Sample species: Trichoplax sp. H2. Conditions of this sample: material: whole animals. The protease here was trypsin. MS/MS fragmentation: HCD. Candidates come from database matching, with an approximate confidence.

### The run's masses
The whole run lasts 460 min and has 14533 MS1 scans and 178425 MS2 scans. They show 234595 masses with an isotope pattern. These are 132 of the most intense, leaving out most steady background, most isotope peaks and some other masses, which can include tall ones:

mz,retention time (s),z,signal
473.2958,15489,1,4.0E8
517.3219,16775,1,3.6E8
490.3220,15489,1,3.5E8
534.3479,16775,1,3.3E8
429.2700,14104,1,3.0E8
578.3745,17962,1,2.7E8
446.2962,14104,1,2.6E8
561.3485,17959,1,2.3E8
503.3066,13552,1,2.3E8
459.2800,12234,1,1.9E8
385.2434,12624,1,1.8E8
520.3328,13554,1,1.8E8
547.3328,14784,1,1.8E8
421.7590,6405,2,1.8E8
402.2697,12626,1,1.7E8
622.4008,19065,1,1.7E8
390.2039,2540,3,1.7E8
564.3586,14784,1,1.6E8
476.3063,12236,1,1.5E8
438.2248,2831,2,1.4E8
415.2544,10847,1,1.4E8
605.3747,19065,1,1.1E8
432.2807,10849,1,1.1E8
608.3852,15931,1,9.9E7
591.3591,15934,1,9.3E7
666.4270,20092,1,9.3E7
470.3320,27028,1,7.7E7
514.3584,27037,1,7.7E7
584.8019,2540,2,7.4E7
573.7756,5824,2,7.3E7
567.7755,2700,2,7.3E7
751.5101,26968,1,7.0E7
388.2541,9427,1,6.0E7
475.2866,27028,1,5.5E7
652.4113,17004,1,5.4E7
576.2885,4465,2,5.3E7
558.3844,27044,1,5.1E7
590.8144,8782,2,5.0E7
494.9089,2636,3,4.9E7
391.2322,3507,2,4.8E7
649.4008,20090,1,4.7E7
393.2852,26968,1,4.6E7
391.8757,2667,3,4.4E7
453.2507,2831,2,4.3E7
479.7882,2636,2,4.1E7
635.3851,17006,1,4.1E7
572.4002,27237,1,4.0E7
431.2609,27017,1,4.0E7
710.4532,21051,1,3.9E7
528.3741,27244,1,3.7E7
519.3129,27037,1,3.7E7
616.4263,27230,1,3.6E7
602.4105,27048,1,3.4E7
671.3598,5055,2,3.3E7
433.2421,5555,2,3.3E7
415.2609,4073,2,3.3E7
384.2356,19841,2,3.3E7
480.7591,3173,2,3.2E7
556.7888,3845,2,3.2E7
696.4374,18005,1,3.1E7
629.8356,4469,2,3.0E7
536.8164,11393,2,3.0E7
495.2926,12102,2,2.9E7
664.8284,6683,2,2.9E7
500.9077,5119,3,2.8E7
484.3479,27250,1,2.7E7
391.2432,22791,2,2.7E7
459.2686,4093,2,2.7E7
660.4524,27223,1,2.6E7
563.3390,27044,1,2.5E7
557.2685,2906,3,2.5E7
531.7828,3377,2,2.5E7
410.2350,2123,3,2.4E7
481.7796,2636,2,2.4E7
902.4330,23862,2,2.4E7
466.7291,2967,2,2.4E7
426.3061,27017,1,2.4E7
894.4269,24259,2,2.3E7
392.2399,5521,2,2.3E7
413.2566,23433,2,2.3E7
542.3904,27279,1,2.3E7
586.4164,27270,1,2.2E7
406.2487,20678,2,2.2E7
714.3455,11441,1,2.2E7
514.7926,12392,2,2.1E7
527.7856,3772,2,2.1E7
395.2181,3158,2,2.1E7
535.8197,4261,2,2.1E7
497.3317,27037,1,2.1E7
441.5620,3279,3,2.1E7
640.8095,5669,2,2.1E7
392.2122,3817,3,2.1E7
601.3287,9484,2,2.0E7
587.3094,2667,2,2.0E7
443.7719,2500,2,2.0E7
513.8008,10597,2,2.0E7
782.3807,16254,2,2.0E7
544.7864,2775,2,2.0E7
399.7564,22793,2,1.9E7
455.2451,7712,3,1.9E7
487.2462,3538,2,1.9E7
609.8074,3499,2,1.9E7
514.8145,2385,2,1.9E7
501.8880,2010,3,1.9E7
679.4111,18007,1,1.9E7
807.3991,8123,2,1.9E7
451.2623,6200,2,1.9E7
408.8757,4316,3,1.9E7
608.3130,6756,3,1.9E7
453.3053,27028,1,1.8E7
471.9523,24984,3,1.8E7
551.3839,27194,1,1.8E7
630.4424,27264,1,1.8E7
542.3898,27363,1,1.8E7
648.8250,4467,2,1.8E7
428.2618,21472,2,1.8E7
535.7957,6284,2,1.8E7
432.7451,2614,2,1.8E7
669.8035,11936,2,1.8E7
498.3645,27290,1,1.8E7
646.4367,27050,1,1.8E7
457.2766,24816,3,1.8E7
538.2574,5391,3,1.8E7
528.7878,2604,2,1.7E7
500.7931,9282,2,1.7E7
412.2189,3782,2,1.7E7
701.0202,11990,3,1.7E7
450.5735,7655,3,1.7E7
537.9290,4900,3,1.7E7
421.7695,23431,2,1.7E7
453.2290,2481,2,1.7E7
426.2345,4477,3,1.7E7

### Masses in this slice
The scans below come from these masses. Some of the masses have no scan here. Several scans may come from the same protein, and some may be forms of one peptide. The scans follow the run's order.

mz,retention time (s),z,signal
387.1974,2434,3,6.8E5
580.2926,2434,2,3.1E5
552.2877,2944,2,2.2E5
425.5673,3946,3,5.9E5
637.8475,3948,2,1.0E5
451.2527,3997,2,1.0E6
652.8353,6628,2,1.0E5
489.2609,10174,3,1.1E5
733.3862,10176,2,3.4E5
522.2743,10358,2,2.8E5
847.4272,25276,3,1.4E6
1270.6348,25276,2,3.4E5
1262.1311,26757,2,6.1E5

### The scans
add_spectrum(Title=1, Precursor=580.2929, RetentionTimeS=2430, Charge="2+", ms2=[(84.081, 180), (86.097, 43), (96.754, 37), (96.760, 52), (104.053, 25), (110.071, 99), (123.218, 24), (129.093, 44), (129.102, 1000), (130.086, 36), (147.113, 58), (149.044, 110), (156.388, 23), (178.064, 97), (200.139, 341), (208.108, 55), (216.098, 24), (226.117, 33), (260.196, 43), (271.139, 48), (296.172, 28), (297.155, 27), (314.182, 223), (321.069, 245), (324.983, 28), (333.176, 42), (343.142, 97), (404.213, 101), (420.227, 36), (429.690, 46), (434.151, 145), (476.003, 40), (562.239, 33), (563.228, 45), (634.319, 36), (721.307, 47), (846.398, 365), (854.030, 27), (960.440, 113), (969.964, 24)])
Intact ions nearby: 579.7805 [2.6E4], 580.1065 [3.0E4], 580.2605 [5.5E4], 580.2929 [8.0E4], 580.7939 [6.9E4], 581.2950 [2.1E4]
Fragment assignments: 84.081: immonium K-NH3 | 104.053: immonium M | 129.102: y1-H2O | 130.086: y1-NH3 | 147.113: y1 | 200.139: b2 | 296.172: b3-H2O | 297.155: b3-NH3 | 314.182: b3 | 333.176: y3 | 404.213: y4 | 634.319: y6 | 846.398: y8 | 960.440: y9
Assignment: AKNPDMVAGEK
Certainty: 99%
Could also be: none close

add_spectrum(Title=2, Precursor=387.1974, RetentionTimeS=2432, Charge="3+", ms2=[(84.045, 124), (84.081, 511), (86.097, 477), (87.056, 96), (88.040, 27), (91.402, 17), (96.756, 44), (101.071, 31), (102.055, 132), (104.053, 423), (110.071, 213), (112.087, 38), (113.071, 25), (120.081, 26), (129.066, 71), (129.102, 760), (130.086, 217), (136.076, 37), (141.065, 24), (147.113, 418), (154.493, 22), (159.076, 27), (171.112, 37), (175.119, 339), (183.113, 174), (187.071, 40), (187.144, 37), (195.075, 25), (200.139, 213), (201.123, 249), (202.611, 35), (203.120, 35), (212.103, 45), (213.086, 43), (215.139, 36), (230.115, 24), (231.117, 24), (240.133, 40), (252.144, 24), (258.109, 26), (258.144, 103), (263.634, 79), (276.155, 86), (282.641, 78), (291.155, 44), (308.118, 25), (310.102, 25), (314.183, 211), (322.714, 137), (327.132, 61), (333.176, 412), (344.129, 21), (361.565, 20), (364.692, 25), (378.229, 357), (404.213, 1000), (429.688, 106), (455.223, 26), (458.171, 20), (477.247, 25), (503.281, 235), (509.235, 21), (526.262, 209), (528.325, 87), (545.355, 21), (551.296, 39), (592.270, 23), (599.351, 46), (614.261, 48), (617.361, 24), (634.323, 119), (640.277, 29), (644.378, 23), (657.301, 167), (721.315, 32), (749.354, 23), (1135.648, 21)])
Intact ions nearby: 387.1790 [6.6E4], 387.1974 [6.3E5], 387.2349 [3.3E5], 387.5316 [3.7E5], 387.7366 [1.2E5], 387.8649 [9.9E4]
Same neutral mass as scan 1, at another charge and at about the same time. The peaks in common include scan 1's b2, b3, y1, y3, y4 and y6.
Fragment assignments: 84.045: immonium E-H2O | 84.081: immonium K-NH3 | 87.056: immonium N | 88.040: immonium D | 101.071: int AG-CO | 102.055: immonium E | 104.053: immonium M | 129.066: int AG | 129.102: y1-H2O | 130.086: y1-NH3 | 147.113: y1 | 159.076: int GE-CO | 171.112: int VA | 183.113: b2-NH3 | 187.071: int GE | 200.139: b2 | 202.611: y4++ | 203.120: int MV-CO | 212.103: int NP | 213.086: int PD | 231.117: int MV | 252.144: y5++ | 258.109: int AGE | 258.144: y2-H2O | 263.634: b5++ | 276.155: y2 | 314.183: b3 | 327.132: int NPD | 333.176: y3 | 344.129: int PDM | 404.213: y4 | 455.223: int KNPD | 458.171: int NPDM | 503.281: y5 | 509.235: b5-NH3 | 526.262: b5 | 634.323: y6 | 640.277: b6-NH3 | 657.301: b6 | 749.354: y7
Assignment: AKNPDMVAGEK
Certainty: 99%
Could also be: none close

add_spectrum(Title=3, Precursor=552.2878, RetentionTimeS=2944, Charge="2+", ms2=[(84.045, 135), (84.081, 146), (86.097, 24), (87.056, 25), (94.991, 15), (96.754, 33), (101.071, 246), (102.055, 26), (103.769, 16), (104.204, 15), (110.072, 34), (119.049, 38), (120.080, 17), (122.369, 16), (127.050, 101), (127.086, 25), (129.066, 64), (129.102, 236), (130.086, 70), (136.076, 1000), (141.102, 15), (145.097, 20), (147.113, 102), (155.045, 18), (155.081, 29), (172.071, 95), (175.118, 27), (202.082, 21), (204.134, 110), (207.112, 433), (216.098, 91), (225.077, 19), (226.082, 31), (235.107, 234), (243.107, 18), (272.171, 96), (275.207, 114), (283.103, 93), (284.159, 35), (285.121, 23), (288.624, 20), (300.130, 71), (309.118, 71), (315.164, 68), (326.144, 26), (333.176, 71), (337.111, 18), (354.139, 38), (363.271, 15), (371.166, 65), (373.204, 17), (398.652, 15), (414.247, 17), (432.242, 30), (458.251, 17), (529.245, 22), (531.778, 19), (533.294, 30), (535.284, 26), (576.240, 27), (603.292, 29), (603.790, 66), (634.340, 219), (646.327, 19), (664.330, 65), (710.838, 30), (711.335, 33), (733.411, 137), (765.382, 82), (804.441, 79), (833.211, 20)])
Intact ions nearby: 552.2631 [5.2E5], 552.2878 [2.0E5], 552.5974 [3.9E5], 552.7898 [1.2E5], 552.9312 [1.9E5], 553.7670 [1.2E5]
Fragment assignments: 84.045: immonium E-H2O | 84.081: immonium K-NH3 | 87.056: immonium N | 101.071: immonium Q | 102.055: immonium E | 129.102: y1-H2O | 130.086: y1-NH3 | 147.113: y1 | 155.045: b2-NH3 | 172.071: b2 | 204.134: y2 | 283.103: b3-NH3 | 300.130: b3 | 315.164: y3-H2O | 333.176: y3 | 354.139: b4-NH3 | 371.166: b4 | 373.204: int AVTT | 432.242: y4 | 533.294: y5 | 634.340: y6 | 733.411: y7 | 804.441: y8
Assignment: GNQAVTTVEGK
Certainty: 99%
Could also be: none close

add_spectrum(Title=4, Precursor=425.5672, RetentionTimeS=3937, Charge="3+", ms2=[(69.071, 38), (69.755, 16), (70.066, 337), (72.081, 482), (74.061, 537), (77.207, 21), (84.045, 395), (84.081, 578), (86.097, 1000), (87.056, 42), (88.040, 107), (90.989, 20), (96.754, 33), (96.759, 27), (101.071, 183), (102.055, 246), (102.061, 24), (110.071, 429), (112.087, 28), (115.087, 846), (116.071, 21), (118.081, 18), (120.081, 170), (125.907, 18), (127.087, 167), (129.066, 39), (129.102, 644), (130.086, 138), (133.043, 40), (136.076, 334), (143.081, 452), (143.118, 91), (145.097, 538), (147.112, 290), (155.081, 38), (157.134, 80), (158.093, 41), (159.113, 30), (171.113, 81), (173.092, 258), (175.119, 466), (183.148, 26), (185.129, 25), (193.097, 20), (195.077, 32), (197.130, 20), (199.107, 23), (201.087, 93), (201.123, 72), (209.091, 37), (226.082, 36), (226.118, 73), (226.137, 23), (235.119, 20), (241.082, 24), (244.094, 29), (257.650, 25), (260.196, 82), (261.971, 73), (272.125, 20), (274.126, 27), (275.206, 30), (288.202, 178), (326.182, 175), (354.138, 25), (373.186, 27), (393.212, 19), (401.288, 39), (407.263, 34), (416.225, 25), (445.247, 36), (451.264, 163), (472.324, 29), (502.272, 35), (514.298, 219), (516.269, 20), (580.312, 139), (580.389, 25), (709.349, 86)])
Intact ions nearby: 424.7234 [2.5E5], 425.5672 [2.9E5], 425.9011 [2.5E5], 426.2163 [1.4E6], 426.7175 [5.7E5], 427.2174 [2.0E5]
Fragment assignments: 72.081: immonium V | 74.061: a1 | 84.045: immonium E-H2O | 84.081: immonium K-NH3 | 86.097: immonium L/I | 87.056: immonium N | 102.055: immonium E | 112.087: immonium R-NH3 | 133.043: immonium C(cam) | 145.097: a2 | 155.081: b2-H2O | 158.093: y1-NH3 | 173.092: b2 | 175.119: y1 | 257.650: b5++ | 288.202: y2 | 401.288: y3 | 445.247: y7++ | 472.324: y4 | 502.272: y8++ | 514.298: b5
Assignment: TAVNKEC[+57.0215]ALIR
Certainty: 99%
Could also be: none close

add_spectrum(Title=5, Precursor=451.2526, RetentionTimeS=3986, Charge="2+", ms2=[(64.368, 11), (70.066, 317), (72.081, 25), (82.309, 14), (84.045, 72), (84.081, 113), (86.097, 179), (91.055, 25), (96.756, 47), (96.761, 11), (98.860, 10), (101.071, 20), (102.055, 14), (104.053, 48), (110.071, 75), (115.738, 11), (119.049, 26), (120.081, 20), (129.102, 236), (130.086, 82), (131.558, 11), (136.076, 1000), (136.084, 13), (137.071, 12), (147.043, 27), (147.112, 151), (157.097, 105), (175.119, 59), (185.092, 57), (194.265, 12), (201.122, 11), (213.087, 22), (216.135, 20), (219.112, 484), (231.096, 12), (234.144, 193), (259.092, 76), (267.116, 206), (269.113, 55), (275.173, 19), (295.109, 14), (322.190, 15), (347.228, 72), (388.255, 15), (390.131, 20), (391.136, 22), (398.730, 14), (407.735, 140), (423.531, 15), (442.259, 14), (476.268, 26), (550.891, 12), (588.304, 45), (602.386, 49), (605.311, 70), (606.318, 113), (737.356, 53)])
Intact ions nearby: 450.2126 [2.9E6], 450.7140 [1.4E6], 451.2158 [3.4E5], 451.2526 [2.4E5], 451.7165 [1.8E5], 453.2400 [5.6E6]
Fragment assignments: 70.066: immonium P | 84.045: immonium Q-NH3 | 84.081: immonium K-NH3 | 86.097: immonium L/I | 101.071: immonium Q | 129.102: y1-H2O | 130.086: y1-NH3 | 147.112: y1 | 157.097: a2 | 185.092: b2 | 275.173: y2 | 388.255: y3 | 398.730: y7-H2O++ | 407.735: y7++ | 602.386: y5
Assignment: SPDTIIQK
Certainty: 85%
Could also be: none close

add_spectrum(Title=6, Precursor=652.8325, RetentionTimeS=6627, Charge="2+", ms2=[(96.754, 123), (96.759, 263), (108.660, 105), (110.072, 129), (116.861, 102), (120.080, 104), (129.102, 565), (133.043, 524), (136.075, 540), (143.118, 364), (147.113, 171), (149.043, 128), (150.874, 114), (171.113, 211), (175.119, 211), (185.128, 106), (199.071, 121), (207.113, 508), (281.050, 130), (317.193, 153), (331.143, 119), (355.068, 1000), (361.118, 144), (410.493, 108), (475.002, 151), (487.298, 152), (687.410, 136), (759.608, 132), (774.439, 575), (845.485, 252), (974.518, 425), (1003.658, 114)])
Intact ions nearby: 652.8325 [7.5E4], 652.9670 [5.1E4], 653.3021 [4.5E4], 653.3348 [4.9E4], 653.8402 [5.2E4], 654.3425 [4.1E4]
Fragment assignments: 133.043: immonium C(cam) | 143.118: a2 | 171.113: b2 | 175.119: y1 | 317.193: y3 | 331.143: b3 | 361.118: int AC[+57.0215]E | 487.298: y5 | 687.410: y7 | 774.439: y8 | 845.485: y9 | 974.518: y10
Assignment: VAC[+57.0215]EASSLAVAAR
Certainty: 99%
Could also be: none close

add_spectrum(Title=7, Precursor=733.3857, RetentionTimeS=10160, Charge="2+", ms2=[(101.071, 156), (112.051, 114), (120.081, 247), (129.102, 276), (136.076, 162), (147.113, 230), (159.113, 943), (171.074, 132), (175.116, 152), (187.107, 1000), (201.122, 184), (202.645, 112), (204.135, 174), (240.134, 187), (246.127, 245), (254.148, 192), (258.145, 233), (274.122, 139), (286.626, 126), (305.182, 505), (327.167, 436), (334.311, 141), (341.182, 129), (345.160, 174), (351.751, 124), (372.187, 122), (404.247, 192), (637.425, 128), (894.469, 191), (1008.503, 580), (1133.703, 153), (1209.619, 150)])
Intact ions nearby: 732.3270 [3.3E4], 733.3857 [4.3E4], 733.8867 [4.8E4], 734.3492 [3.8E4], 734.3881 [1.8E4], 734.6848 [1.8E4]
Fragment assignments: 101.071: immonium Q | 120.081: immonium F | 129.102: y1-H2O | 147.113: y1 | 159.113: a2 | 187.107: b2 | 201.122: int SI | 204.135: y2 | 240.134: b3-H2O | 258.145: b3 | 305.182: y3 | 327.167: b4-H2O | 372.187: int INSG | 404.247: y4 | 894.469: y9 | 1008.503: y10
Assignment: SVASINSGFQAVTGK
Certainty: 99%
Could also be: none close

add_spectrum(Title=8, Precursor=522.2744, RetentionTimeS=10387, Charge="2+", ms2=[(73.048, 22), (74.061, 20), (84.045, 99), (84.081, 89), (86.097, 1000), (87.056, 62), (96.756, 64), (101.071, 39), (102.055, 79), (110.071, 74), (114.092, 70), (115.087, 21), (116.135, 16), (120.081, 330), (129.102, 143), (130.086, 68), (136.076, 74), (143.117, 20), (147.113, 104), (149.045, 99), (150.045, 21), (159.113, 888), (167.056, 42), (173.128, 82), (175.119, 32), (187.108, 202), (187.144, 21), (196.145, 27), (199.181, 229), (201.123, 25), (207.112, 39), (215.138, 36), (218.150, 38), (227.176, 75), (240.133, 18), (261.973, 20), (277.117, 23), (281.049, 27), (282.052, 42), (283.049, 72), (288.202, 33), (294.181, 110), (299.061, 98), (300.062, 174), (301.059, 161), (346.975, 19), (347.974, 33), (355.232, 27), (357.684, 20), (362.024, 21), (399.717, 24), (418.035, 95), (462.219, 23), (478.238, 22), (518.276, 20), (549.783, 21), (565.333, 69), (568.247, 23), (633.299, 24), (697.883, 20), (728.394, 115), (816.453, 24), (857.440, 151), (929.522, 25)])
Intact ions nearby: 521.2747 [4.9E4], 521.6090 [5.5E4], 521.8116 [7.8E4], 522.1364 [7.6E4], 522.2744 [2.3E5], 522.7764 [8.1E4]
Fragment assignments: 84.045: immonium E-H2O | 84.081: immonium K-NH3 | 86.097: immonium L/I | 102.055: immonium E | 120.081: immonium F | 129.102: y1-H2O | 130.086: y1-NH3 | 136.076: immonium Y | 147.113: y1 | 159.113: a2 | 187.108: b2 | 294.181: y2 | 565.333: y5 | 728.394: y6 | 857.440: y7
Assignment: SVEYSALFK
Certainty: 99%
Could also be: none close

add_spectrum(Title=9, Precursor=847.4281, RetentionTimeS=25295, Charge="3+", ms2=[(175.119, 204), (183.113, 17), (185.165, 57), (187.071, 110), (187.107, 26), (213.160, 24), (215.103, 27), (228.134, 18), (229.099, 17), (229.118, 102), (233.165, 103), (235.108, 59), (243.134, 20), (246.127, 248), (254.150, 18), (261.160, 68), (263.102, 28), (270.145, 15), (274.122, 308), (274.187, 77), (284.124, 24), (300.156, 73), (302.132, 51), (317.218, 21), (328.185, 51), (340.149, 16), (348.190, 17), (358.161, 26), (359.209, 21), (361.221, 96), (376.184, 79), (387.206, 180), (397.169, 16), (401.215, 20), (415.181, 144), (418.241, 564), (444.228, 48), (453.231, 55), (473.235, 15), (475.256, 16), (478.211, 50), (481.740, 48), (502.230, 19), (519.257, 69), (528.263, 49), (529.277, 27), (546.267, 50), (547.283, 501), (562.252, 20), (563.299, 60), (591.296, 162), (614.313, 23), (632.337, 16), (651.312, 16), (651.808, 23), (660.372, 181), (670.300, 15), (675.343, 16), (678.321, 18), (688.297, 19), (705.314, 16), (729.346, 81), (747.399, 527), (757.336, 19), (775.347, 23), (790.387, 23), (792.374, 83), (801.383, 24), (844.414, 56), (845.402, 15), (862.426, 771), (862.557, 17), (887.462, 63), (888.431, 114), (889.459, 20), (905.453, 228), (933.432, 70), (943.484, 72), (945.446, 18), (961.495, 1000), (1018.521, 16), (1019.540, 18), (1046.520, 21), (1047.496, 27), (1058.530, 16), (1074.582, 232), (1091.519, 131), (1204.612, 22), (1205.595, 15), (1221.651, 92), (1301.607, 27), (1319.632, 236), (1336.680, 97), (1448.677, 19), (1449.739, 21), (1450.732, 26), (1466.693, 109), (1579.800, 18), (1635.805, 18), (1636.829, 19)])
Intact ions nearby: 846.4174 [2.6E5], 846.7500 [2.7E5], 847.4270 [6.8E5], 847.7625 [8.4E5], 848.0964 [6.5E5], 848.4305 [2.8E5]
Fragment assignments: 175.119: y1 | 185.165: int IV-CO | 187.071: int GE | 187.107: int SV | 213.160: int IV | 215.103: int VD | 228.134: int NI | 229.118: int LD | 233.165: int FI-CO | 235.108: int FS | 243.134: int EL | 246.127: a2 | 261.160: int FI | 263.102: int DF | 274.122: b2 | 274.187: y2 | 284.124: int VDS-H2O | 300.156: int IGE | 302.132: int VDS | 328.185: int IVD | 340.149: int ELD-H2O | 358.161: int ELD | 359.209: a3 | 361.221: y3 | 376.184: int LDF | 387.206: b3 | 401.215: y4-NH3 | 415.181: int GELD | 418.241: y4 | 444.228: b4 | 475.256: int DFIV | 529.277: y5-H2O | 547.283: y5 | 563.299: a5 | 591.296: b5 | 660.372: y6 | 678.321: b6 | 747.399: y7 | 775.347: b7-NH3 | 792.374: b7 | 844.414: y8-H2O | 845.402: y8-NH3 | 862.426: y8 | 888.431: b8-NH3 | 905.453: b8 | 943.484: y9-H2O | 945.446: b9-NH3 | 961.495: y9 | 1074.582: y10 | 1091.519: b10 | 1204.612: b11 | 1221.651: y11 | 1301.607: b12-H2O | 1319.632: b12 | 1336.680: y12 | 1448.677: b13-H2O | 1466.693: b13 | 1579.800: b14 | 1635.805: y15
Assignment: C[+57.0215]LIGFSNIGELDFIVDSIEGSVR
Certainty: 99%
Could also be: none close

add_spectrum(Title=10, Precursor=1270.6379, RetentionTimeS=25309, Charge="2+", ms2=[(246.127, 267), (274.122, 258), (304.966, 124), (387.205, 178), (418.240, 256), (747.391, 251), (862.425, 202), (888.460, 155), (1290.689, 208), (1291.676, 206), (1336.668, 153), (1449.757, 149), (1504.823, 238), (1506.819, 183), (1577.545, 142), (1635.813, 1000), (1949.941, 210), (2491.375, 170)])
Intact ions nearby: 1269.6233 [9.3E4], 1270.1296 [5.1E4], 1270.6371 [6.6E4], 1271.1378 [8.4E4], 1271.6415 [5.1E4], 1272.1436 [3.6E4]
Same neutral mass as scan 9, at another charge and at about the same time. The peaks in common include scan 9's b2, b3, y4, y7, y8, y12 and y15.
Fragment assignments: 246.127: a2 | 274.122: b2 | 387.205: b3 | 418.240: y4 | 747.391: y7 | 862.425: y8 | 1336.668: y12 | 1449.757: y13 | 1635.813: y15
Assignment: C[+57.0215]LIGFSNIGELDFIVDSIEGSVR
Certainty: 90%
Could also be: none close

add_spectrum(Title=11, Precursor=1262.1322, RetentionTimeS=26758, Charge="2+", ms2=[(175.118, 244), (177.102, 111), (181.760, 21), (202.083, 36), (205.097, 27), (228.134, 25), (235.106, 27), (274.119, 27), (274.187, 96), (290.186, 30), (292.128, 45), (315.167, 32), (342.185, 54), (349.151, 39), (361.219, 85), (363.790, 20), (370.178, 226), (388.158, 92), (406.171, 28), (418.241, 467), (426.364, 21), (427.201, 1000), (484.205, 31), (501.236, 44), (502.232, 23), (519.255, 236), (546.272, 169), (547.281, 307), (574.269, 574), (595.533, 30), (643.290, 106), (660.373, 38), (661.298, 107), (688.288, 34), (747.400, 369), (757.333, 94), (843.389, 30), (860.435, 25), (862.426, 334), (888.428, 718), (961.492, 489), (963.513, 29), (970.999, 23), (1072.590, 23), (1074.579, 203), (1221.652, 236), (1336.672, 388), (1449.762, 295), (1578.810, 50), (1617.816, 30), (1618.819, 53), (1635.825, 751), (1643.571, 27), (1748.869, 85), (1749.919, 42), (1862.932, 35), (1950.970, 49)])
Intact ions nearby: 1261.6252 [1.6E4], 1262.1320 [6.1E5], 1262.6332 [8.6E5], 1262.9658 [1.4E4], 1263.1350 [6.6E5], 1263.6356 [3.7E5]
Fragment assignments: 175.118: y1 | 177.102: int GF-CO | 202.083: int SN | 205.097: int GF | 228.134: int NI | 235.106: int FS | 274.119: int GFS-H2O | 274.187: y2 | 292.128: int GFS | 315.167: int SNI | 342.185: a3 | 349.151: int FSN | 361.219: y3 | 370.178: b3 | 406.171: int GFSN | 418.241: y4 | 427.201: b4 | 546.272: a5 | 547.281: y5 | 574.269: b5 | 643.290: b6-H2O | 660.373: y6 | 661.298: b6 | 747.400: y7 | 757.333: b7-H2O | 860.435: a8 | 862.426: y8 | 888.428: b8 | 961.492: y9 | 1074.579: y10 | 1221.652: y11 | 1336.672: y12 | 1449.762: y13 | 1578.810: y14 | 1617.816: y15-H2O | 1618.819: y15-H2O M+1 | 1635.825: y15 | 1862.932: y17
Assignment: C[+39.9949]LIGFSNIGELDFIVDSIEGSVR
Certainty: 40%
Could also be: none close

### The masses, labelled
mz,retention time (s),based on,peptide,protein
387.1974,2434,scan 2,AKNPDMVAGEK,Eukaryotic translation initiation factor 2 subunit 2 (B3RV91)
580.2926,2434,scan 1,AKNPDMVAGEK,Eukaryotic translation initiation factor 2 subunit 2 (B3RV91)
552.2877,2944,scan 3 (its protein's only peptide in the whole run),GNQAVTTVEGK,VPS35 endosomal protein-sorting factor-like (B3S3Y7) (rests on one peptide)
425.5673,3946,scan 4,TAVNKEC[+57.0215]ALIR,AP-1 complex subunit gamma (B3S7H4)
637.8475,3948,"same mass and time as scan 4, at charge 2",TAVNKEC[+57.0215]ALIR,AP-1 complex subunit gamma (B3S7H4)
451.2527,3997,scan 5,SPDTIIQK,Eukaryotic translation initiation factor 2 subunit 2 (B3RV91)
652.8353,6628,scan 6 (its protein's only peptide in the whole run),VAC[+57.0215]EASSLAVAAR,Uncharacterized protein (B3RV66) (rests on one peptide)
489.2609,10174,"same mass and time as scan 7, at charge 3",SVASINSGFQAVTGK,Eukaryotic translation initiation factor 2 subunit 2 (B3RV91)
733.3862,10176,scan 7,SVASINSGFQAVTGK,Eukaryotic translation initiation factor 2 subunit 2 (B3RV91)
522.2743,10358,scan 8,SVEYSALFK,AP-1 complex subunit gamma (B3S7H4)
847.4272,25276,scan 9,C[+57.0215]LIGFSNIGELDFIVDSIEGSVR,Translocon-associated protein subunit alpha (B3RVF4)
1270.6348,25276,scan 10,C[+57.0215]LIGFSNIGELDFIVDSIEGSVR,Translocon-associated protein subunit alpha (B3RVF4)
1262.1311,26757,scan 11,C[+39.9949]LIGFSNIGELDFIVDSIEGSVR (only a guess),"Translocon-associated protein subunit alpha (B3RVF4), if the peptide is right"

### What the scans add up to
- Scans 1, 2, 5 and 7: 3 peptides of Eukaryotic translation initiation factor 2 subunit 2 (TRIADDRAFT_23922, B3RV91, Trichoplax adhaerens). These scans cover residues 33-43, 130-137 and 154-168 of its 177 residues.
- Scans 4 and 8: 2 peptides of AP-1 complex subunit gamma (TRIADDRAFT_50819, B3S7H4, Trichoplax adhaerens). These scans cover residues 25-35 and 562-570 of its 775 residues.